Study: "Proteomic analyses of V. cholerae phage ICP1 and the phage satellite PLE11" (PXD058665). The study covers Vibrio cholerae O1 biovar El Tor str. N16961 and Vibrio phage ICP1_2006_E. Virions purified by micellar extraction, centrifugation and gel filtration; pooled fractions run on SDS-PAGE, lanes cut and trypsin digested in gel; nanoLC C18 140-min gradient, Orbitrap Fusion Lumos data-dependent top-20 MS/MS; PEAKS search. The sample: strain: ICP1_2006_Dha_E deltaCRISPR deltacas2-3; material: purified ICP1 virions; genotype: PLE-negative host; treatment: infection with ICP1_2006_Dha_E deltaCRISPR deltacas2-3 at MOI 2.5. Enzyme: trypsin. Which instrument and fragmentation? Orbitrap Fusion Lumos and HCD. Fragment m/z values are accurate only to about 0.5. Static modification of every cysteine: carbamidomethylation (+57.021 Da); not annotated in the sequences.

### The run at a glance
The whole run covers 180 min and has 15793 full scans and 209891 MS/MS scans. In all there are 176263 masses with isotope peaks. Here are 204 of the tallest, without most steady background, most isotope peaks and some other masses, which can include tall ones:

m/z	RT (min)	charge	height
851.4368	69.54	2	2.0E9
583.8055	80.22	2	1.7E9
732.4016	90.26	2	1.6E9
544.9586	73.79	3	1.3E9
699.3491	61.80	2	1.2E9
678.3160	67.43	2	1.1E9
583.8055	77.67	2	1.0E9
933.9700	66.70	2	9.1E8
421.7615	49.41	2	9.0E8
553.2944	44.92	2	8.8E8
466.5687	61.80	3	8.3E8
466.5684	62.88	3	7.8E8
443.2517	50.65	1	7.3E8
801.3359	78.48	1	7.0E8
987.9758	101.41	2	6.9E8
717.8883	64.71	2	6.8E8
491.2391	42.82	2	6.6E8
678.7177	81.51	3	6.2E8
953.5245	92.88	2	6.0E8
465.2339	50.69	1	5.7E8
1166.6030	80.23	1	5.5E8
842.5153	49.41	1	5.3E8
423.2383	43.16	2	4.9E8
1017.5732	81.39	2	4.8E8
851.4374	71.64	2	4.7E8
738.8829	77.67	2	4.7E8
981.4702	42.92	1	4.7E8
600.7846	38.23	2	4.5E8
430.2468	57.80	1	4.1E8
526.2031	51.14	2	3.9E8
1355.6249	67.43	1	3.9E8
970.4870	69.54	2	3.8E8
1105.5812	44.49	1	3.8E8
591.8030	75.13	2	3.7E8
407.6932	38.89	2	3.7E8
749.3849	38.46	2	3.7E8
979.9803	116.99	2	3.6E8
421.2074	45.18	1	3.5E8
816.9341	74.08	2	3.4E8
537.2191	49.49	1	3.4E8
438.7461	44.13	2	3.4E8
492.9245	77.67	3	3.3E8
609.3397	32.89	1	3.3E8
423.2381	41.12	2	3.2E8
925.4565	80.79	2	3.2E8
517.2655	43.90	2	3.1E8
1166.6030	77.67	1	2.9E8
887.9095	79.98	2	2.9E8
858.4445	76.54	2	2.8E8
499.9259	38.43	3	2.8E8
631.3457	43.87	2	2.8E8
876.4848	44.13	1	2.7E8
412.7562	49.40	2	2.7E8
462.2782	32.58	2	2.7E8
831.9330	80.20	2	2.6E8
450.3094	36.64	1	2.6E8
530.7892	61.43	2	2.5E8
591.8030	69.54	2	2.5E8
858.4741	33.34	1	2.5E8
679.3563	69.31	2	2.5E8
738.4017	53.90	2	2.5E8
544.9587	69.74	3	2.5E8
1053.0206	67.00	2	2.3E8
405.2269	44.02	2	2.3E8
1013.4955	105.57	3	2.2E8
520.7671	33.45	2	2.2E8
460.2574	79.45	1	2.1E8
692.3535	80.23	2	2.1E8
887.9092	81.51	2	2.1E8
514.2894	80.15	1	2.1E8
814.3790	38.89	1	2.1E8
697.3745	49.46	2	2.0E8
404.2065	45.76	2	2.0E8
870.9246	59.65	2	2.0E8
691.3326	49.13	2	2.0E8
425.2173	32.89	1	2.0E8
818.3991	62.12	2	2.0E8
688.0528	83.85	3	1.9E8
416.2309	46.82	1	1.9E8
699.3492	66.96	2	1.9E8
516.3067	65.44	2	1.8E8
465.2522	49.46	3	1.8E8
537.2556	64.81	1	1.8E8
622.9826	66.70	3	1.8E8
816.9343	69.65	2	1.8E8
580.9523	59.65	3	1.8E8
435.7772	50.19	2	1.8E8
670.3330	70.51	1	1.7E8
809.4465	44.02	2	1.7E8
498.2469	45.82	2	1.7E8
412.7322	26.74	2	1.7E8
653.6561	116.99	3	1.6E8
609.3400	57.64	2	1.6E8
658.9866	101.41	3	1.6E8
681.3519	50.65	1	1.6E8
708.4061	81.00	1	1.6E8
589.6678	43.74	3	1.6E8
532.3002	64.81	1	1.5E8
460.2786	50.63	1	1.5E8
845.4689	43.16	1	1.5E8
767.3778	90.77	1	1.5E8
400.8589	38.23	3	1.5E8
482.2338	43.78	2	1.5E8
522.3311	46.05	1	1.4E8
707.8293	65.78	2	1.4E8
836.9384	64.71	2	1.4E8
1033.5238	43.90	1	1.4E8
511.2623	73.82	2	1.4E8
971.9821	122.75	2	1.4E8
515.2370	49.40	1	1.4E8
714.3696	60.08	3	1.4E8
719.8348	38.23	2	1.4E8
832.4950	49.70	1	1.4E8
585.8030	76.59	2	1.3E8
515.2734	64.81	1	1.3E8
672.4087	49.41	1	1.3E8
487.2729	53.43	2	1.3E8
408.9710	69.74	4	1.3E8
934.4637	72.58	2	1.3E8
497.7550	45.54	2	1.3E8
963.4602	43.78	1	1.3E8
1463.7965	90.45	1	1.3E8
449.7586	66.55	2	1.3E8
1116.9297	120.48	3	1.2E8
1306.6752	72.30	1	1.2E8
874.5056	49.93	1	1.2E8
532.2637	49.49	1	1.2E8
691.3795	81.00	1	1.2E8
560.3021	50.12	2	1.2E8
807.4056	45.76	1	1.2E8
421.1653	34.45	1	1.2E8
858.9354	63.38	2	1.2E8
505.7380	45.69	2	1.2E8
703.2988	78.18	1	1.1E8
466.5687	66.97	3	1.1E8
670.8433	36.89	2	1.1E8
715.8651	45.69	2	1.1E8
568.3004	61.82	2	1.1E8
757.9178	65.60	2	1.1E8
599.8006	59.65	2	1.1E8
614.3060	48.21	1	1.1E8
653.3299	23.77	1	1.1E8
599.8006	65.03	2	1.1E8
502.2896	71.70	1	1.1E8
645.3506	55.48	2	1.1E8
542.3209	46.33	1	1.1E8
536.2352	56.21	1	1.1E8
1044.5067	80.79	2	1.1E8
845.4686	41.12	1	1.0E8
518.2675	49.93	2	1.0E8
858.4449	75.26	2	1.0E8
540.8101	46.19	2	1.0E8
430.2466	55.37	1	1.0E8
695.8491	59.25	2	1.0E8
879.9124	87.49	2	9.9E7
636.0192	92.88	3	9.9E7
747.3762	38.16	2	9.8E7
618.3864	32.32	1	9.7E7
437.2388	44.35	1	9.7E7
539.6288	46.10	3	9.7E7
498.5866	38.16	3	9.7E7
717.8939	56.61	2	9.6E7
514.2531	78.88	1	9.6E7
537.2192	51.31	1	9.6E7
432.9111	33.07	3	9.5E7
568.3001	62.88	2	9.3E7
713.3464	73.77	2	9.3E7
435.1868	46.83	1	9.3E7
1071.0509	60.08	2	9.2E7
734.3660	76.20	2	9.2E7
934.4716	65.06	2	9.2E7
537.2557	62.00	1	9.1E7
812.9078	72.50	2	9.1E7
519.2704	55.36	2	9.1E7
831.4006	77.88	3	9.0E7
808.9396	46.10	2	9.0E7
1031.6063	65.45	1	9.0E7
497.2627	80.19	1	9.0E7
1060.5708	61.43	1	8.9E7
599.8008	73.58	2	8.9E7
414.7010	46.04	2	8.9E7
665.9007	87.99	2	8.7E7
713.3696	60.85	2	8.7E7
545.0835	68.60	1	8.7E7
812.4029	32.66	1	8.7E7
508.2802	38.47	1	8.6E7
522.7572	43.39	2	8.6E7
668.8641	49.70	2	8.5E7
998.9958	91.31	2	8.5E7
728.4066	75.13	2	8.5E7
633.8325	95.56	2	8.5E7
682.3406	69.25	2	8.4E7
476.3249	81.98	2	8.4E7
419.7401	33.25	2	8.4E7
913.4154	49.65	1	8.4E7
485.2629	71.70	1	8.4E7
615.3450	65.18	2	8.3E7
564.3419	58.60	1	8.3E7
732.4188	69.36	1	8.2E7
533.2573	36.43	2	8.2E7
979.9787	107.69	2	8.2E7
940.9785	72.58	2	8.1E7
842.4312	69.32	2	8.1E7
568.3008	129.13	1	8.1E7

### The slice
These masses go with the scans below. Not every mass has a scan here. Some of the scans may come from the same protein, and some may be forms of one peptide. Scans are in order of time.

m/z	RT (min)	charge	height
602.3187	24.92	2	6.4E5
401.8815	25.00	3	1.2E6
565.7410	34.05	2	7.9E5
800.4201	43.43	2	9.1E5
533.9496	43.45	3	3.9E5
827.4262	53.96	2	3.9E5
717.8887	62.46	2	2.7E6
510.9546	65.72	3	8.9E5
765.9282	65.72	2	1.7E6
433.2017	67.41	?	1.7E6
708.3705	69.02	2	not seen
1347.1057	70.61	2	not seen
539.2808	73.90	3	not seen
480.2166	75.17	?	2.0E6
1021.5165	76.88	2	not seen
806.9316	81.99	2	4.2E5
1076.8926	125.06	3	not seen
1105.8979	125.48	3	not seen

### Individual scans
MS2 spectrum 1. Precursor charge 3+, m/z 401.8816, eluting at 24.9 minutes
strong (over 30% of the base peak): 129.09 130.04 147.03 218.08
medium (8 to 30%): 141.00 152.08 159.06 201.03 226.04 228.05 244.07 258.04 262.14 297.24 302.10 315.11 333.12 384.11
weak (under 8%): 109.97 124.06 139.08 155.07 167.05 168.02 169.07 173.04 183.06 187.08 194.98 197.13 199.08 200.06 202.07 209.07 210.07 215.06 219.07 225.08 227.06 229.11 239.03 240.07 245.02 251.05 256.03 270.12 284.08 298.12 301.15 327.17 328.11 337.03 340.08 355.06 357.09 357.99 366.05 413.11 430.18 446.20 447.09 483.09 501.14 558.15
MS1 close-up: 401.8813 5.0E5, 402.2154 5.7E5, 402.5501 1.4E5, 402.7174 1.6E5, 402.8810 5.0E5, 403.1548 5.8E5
Peak assignments: {"y_1": 147.03, "y_2": 218.08, "y_3": 333.12, "y_4": 446.20, "b_4": 430.18, "y_1-H2O": 129.09, "y_2-NH3": 201.03, "y_8 3+ or b_3-H2O": 297.24}
What it could be:
* KGEDKAEIDAK, probability 99%
From: Chaperone protein DnaK (dnaK, O34241, Vibrio cholerae)

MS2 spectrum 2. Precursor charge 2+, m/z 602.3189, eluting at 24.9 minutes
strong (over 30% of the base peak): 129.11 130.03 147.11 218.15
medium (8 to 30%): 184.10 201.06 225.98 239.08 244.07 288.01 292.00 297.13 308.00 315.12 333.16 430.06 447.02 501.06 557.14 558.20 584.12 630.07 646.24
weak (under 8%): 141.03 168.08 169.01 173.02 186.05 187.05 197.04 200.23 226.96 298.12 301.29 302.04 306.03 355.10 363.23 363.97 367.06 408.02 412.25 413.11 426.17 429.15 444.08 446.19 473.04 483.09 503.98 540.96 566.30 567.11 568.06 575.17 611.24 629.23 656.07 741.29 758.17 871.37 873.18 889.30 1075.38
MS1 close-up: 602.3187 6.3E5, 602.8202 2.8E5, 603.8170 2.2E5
The same neutral mass as scan 1, at another charge and at about the same time. The peaks in common include scan 1's b_4, y_1, y_2, y_3 and y_4.
Peak assignments: {"y_1": 147.11, "y_2": 218.15, "y_3": 333.16, "y_4": 446.19, "y_5": 575.17, "y_5 2+": 288.01, "y_6": 646.24, "y_10": 1075.38, "b_2": 186.05, "b_3": 315.12, "b_4": 430.06, "b_5": 558.20, "b_7": 758.17, "y_1-H2O": 129.11, "y_2-NH3": 201.06, "y_4-NH3": 429.15, "y_5-H2O": 557.14, "b_2-H2O": 168.08, "b_3-H2O": 297.13, "b_4-H2O": 412.25, "b_6-H2O": 611.24, "b_7-NH3": 741.29}
What it could be:
* KGEDKAEIDAK, probability 99%
From: Chaperone protein DnaK (dnaK, O34241, Vibrio cholerae)

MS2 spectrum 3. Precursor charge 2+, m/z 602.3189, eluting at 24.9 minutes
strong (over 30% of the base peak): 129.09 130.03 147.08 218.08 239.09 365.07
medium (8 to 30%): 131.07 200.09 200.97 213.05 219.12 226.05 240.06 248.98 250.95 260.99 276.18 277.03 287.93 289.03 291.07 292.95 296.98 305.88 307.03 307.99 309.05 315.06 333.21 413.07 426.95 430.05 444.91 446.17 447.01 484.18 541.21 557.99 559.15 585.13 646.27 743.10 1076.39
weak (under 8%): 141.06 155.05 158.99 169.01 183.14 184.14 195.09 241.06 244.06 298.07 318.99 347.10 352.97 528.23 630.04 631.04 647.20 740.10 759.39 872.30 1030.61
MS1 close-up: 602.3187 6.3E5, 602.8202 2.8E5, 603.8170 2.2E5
Same precursor as scan 2 and at about the same time. The peaks in common include scan 2's b_3, b_4, y_1, y_2, y_3, y_4 and y_6.
Peak assignments: {"y_1": 147.08, "y_2": 218.08, "y_3": 333.21, "y_4": 446.17, "y_6": 646.27, "b_3": 315.06, "b_4": 430.05, "y_1-H2O": 129.09, "y_2-H2O": 200.09, "y_2-NH3": 200.97, "y_8-NH3": 872.30, "b_2-NH3": 169.01, "b_3-H2O": 296.98, "b_4-NH3": 413.07, "b_5-NH3": 541.21}
What it could be:
* KGEDKAEIDAK, probability 99%
From: Chaperone protein DnaK (dnaK, O34241, Vibrio cholerae)

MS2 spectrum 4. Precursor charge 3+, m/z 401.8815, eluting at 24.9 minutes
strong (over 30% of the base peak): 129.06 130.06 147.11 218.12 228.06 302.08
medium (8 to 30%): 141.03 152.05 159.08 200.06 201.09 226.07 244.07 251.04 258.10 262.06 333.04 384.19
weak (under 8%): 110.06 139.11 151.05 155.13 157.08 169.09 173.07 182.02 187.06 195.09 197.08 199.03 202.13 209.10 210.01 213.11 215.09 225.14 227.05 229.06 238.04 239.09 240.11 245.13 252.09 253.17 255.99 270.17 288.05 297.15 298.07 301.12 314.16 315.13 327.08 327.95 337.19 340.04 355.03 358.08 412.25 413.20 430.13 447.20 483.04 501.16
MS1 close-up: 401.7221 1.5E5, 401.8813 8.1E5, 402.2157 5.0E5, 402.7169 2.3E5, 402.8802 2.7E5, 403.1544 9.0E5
The same precursor as scan 1 and at about the same time. Shared peaks include that scan's b_4, y_1, y_2 and y_3.
Peak assignments: {"y_1": 147.11, "y_2": 218.12, "y_3": 333.04, "b_4": 430.13, "y_1-H2O": 129.06, "y_2-H2O": 200.06, "y_2-NH3": 201.09}
What it could be:
* KGEDKAEIDAK, probability 99%
From: Chaperone protein DnaK (dnaK, O34241, Vibrio cholerae)

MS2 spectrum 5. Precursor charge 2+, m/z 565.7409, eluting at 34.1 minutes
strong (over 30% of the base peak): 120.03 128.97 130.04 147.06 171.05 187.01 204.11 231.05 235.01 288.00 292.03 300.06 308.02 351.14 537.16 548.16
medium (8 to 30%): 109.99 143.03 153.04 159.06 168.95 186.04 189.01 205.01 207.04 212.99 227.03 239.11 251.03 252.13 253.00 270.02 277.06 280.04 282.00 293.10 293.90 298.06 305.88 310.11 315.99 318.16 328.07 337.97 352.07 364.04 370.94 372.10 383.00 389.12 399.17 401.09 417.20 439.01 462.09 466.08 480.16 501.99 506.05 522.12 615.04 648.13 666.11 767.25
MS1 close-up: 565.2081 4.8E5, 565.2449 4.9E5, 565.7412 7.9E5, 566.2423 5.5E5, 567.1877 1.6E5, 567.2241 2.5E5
Peak assignments: {"y_1": 147.06, "y_2": 204.11, "y_3": 351.14, "y_4": 480.16, "y_5": 537.16, "y_6": 666.11, "y_7": 767.25, "b_2": 235.01, "b_3": 364.04, "y_1-H2O": 128.97, "y_2-H2O": 186.04, "a_2": 207.04, "y_3 iso1": 352.07}
What it could be:
* M(ox)SETEGEFGK, probability 99%
From: 3-hydroxydecanoyl-[acyl-carrier-protein] dehydratase (fabA, Q9KS00, Vibrio cholerae)

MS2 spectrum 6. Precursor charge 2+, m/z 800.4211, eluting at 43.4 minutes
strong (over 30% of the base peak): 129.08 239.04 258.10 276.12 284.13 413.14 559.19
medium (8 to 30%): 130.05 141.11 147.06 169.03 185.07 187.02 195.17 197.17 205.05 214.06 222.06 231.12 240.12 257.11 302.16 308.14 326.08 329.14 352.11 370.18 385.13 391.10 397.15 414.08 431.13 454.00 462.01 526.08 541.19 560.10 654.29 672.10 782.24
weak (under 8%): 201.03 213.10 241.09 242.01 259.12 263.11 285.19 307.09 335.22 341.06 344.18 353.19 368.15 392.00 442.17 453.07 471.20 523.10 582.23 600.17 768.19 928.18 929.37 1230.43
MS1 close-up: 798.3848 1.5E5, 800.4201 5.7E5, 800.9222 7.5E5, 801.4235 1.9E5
Peak assignments: {"y_1": 147.06, "y_2": 276.12, "y_3": 391.10, "y_4": 462.01, "y_5": 559.19, "y_9": 929.37, "y_12": 1230.43, "b_2": 257.11, "b_3": 370.18, "b_4": 471.20, "b_5": 600.17, "y_1-H2O": 129.08, "y_2-H2O": 258.10, "y_5-H2O": 541.19, "b_2-H2O": 239.04, "b_3-H2O": 352.11, "b_4-H2O": 453.07, "b_5-H2O": 582.23, "b_6-NH3 or y_6-H2O": 654.29, "y_3 iso1": 392.00, "y_5 iso1": 560.10}
What it could be:
* KQITEAGEALPADEK, probability 99%
From: Chaperone protein DnaK (dnaK, O34241, Vibrio cholerae)

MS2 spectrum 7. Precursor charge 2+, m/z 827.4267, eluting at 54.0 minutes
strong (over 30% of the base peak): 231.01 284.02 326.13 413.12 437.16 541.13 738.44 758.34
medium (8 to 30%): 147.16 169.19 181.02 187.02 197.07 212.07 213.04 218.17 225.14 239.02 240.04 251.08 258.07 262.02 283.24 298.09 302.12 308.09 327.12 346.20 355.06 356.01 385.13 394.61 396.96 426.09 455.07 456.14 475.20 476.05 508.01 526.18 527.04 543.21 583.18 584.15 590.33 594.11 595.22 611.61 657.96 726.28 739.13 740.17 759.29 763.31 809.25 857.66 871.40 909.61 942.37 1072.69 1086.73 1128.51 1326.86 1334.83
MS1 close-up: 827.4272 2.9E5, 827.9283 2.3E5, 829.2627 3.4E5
Peak assignments: {"y_1": 147.16, "y_2": 218.17, "y_3": 346.20, "y_4": 475.20, "y_5": 590.33, "y_7": 758.34, "y_8": 871.40, "y_9": 942.37, "y_11": 1128.51, "b_2": 225.14, "b_3": 326.13, "b_4": 455.07, "b_5": 526.18, "b_6": 583.18, "b_3-H2O": 308.09, "b_4-H2O": 437.16, "a_2": 197.07, "a_3": 298.09, "b_5 iso1": 527.04, "y_7 iso1": 759.29}
What it could be:
* (pyro)-QITEAGEALPADEKAK, probability 99%
From: Chaperone protein DnaK (dnaK, O34241, Vibrio cholerae)

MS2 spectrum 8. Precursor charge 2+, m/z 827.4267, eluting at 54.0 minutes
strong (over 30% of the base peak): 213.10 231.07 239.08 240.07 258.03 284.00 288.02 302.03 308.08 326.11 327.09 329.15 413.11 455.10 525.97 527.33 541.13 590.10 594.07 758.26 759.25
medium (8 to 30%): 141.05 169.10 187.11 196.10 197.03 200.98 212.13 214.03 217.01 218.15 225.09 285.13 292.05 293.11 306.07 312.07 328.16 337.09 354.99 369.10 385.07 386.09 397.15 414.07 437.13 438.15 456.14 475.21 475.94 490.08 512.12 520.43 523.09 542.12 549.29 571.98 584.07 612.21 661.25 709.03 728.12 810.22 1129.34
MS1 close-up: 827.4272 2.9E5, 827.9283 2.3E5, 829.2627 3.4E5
The same precursor as scan 7 and at about the same time. The peaks in common include scan 7's b_2, b_3, b_4, b_5, y_2, y_4, y_5 and y_7.
Peak assignments: {"y_2": 218.15, "y_4": 475.21, "y_5": 590.10, "y_6": 661.25, "y_7": 758.26, "b_2": 225.09, "b_3": 326.11, "b_4": 455.10, "b_5": 525.97, "y_2-NH3": 200.98, "b_3-H2O": 308.08, "b_4-H2O": 437.13, "a_2": 197.03}
What it could be:
* (pyro)-QITEAGEALPADEKAK, probability 99%
From: Chaperone protein DnaK (dnaK, O34241, Vibrio cholerae)

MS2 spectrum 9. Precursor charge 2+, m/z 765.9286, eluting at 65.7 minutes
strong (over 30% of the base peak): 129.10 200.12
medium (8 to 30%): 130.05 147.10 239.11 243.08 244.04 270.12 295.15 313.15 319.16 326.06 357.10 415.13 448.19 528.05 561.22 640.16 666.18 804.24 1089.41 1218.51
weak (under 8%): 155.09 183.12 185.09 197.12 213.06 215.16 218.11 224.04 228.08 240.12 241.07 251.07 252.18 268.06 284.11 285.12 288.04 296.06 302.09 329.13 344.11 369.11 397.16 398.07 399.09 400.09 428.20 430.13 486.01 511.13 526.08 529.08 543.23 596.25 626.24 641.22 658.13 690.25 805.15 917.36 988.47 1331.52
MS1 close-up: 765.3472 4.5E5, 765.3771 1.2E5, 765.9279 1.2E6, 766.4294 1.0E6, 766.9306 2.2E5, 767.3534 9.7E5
Peak assignments: {"y_1": 147.10, "y_2": 218.11, "y_3": 319.16, "y_4": 448.19, "y_5": 561.22, "y_6": 690.25, "y_7": 804.24, "y_8": 917.36, "y_9": 988.47, "y_10": 1089.41, "y_11": 1218.51, "y_12 2+": 666.18, "b_2": 200.12, "b_3": 313.15, "y_1-H2O": 129.10, "y_3-NH3": 302.09, "y_4-H2O": 430.13, "b_2-NH3": 183.12, "b_3-H2O": 295.15, "b_5-NH3": 526.08, "b_6-H2O": 596.25, "y_7 iso1": 805.15}
What it could be:
* AKIETAINELETAK, probability 99%
From: Chaperone protein DnaK (dnaK, O34241, Vibrio cholerae)

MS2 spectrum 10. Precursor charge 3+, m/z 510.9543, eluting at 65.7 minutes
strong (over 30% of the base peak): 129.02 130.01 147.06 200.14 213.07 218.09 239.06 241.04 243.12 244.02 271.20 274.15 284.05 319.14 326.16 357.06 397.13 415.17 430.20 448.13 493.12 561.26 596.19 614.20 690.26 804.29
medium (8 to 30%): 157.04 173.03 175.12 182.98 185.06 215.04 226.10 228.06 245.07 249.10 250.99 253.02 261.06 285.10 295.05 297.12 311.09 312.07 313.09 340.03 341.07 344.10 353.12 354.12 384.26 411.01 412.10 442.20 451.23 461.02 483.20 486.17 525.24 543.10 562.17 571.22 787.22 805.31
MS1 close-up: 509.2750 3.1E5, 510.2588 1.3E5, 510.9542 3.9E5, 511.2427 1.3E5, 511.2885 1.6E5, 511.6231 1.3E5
Same neutral mass as scan 9, in a different charge state and at about the same time. The peaks in common include that scan's b_3, y_1, y_2, y_3, y_4, y_5, y_6 and y_7.
Peak assignments: {"y_1": 147.06, "y_2": 218.09, "y_3": 319.14, "y_4": 448.13, "y_5": 561.26, "y_6": 690.26, "y_7": 804.29, "b_2": 200.14, "b_3": 313.09, "b_3 2+": 157.04, "b_4": 442.20, "b_6": 614.20, "y_1-H2O": 129.02, "b_2-NH3": 182.98, "b_5-H2O": 525.24, "y_5 iso1": 562.17, "y_7 iso1": 805.31}
What it could be:
* AKIETAINELETAK, probability 99%
From: Chaperone protein DnaK (dnaK, O34241, Vibrio cholerae)

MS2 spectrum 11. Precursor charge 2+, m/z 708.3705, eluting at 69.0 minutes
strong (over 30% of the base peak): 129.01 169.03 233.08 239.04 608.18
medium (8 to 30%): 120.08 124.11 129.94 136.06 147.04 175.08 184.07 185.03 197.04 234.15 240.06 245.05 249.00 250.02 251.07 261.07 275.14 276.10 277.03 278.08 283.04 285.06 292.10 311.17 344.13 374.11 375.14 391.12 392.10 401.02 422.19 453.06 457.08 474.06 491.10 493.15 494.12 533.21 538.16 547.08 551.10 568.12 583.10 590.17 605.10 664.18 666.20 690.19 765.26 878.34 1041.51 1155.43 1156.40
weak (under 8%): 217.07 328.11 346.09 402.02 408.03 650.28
Peak assignments: {"y_1": 147.04, "y_2": 275.14, "y_3": 422.19, "y_4": 551.10, "y_5": 666.20, "y_6": 765.26, "y_7": 878.34, "y_8": 1041.51, "y_9": 1155.43, "b_2": 261.07, "b_3": 375.14, "b_4": 538.16, "y_1-H2O": 129.01, "y_4-H2O": 533.21, "a_2": 233.08, "imm. F": 120.08, "imm. Y": 136.06, "y_9 iso1": 1156.40}
What it could be:
* M(ox)INYLVDEFKK, probability 99%
From: Chaperone protein DnaK (dnaK, O34241, Vibrio cholerae)

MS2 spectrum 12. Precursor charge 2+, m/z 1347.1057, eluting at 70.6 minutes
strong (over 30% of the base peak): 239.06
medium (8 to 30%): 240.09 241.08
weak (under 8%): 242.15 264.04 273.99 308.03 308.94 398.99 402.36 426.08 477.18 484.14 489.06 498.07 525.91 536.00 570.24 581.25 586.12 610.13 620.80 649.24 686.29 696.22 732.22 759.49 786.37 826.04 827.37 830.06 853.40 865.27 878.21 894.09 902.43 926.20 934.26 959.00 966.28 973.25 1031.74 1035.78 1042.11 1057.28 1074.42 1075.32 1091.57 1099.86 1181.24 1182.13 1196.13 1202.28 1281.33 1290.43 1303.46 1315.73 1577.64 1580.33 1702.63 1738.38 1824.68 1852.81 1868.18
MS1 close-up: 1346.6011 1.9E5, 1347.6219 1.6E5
Peak assignments: none made
What it could be: unidentified

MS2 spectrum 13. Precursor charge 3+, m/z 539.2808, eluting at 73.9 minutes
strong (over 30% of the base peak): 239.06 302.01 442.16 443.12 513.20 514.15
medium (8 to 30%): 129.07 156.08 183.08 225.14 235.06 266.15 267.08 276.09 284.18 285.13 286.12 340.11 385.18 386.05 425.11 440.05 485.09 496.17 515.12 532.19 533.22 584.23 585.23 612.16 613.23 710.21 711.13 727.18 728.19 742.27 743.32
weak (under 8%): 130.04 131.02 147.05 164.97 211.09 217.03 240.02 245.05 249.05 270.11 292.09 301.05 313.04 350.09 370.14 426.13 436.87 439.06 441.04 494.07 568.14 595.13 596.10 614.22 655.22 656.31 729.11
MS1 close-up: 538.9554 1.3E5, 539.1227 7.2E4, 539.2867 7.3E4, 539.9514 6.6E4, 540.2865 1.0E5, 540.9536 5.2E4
Peak assignments: {"y_1": 147.05, "y_2": 276.09, "y_7": 743.32, "y_8 2+": 436.87, "b_3": 370.14, "b_12 2+": 613.23, "b_2-H2O": 239.06, "y_1-H2O or b_2 2+": 129.07}
What it could be:
* KQITESGEALPADEK, probability 25%
From: a variant or close relative of Chaperone protein DnaK (dnaK, O34241, Vibrio cholerae), if the peptide is right

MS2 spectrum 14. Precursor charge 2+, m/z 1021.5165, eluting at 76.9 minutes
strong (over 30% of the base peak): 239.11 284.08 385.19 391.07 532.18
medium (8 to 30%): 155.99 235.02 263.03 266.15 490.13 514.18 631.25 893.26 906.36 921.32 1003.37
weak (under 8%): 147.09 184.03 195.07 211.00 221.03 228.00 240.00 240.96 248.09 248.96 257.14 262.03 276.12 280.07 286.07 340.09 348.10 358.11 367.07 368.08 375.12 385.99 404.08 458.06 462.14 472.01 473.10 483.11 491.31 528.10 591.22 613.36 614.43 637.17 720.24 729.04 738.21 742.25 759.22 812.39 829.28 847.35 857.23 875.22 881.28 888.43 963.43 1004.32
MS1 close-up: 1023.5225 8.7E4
Peak assignments: none made
What it could be: no confident match

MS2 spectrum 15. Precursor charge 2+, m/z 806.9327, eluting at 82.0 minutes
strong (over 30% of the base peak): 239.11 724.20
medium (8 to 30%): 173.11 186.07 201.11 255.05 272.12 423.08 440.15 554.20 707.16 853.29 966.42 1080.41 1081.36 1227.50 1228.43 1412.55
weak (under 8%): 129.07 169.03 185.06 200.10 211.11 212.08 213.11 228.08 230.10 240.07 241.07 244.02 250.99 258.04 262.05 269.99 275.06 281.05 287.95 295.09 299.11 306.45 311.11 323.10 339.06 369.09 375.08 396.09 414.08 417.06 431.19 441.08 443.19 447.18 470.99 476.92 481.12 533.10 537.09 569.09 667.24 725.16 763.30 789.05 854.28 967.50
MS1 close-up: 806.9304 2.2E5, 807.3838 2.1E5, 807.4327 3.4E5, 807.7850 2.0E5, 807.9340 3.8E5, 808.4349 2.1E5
Peak assignments: {"y_2": 272.12, "y_4": 440.15, "y_5": 554.20, "y_6": 667.24, "y_7": 724.20, "y_8": 853.29, "y_9": 966.42, "y_10": 1080.41, "y_11": 1227.50, "y_13": 1412.55, "y_14 2+": 763.30, "b_2": 201.11, "b_3": 258.04, "b_5": 533.10, "y_2-NH3": 255.05, "y_4-NH3": 423.08, "y_5-NH3": 537.09, "b_4-NH3": 369.09, "a_2": 173.11, "a_3": 230.10, "y_7-NH3 or y_13 2+": 707.16, "y_4 iso1": 441.08, "y_7 iso1": 725.16, "y_8 iso1": 854.28, "y_9 iso1": 967.50, "y_10 iso1": 1081.36, "y_11 iso1": 1228.43}
What it could be:
* SLGQFNLEGINPAPR, probability 99%
From: Chaperone protein DnaK (dnaK, O34241, Vibrio cholerae)

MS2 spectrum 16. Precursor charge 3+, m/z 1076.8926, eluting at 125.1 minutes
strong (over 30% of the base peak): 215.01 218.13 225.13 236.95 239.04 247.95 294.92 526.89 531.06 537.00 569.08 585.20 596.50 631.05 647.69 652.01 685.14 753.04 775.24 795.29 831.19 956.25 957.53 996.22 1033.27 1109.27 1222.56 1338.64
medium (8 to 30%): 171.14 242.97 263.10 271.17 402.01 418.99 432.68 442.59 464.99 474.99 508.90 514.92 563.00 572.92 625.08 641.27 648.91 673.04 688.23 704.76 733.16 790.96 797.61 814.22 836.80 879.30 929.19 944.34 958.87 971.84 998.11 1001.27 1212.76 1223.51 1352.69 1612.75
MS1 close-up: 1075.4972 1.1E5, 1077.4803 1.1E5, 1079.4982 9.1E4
Peak assignments: {"y_19 3+": 733.16, "b_23 2+": 1212.76, "y_5-NH3": 688.23}
What it could be:
* VETDAETGQTLISGMGELHLDIIVDRMKR selected as M+1, probability 50%
From: Elongation factor G 1 (fusA1, Q9KUZ7, Vibrio cholerae), if the peptide is right

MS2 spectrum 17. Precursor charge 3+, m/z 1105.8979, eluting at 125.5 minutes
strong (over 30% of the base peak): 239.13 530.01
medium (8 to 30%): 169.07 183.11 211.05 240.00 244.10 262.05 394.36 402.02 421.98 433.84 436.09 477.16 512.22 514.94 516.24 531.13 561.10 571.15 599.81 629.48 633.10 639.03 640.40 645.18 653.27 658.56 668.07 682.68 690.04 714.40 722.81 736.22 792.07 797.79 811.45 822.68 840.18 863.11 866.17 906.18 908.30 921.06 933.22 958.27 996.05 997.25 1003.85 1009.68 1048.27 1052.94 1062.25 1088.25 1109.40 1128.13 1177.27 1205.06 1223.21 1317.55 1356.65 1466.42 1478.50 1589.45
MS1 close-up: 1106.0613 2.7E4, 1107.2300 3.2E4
Peak assignments: none made
What it could be: none found

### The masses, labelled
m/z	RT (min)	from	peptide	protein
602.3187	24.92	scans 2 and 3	KGEDKAEIDAK	dnaK
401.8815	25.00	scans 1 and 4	KGEDKAEIDAK	dnaK
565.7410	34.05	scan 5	M(ox)SETEGEFGK	fabA
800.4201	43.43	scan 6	KQITEAGEALPADEK	dnaK
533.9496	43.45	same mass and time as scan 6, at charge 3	KQITEAGEALPADEK	dnaK
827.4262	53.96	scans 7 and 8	(pyro)-QITEAGEALPADEKAK	dnaK
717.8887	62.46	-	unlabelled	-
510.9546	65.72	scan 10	AKIETAINELETAK	dnaK
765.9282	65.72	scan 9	AKIETAINELETAK	dnaK
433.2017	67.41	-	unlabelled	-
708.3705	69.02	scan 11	M(ox)INYLVDEFKK	dnaK
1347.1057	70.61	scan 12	unlabelled	-
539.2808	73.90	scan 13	KQITESGEALPADEK (only a guess)	a variant or close relative of dnaK, if the peptide is right
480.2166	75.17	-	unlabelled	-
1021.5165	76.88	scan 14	unlabelled	-
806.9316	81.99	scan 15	SLGQFNLEGINPAPR	dnaK
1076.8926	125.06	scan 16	VETDAETGQTLISGMGELHLDIIVDRMKR selected as M+1 (only a guess)	fusA1, if the peptide is right
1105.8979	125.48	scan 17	unlabelled	-

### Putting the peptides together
- Scans 1, 2, 3, 4, 6, 7, 8, 9, 10, 11 and 15: 6 peptides of Chaperone protein DnaK (dnaK, O34241, Vibrio cholerae). These scans cover residues 235-245, 452-466 and 547-586 of its 635 residues. Scan 13 may belong here too.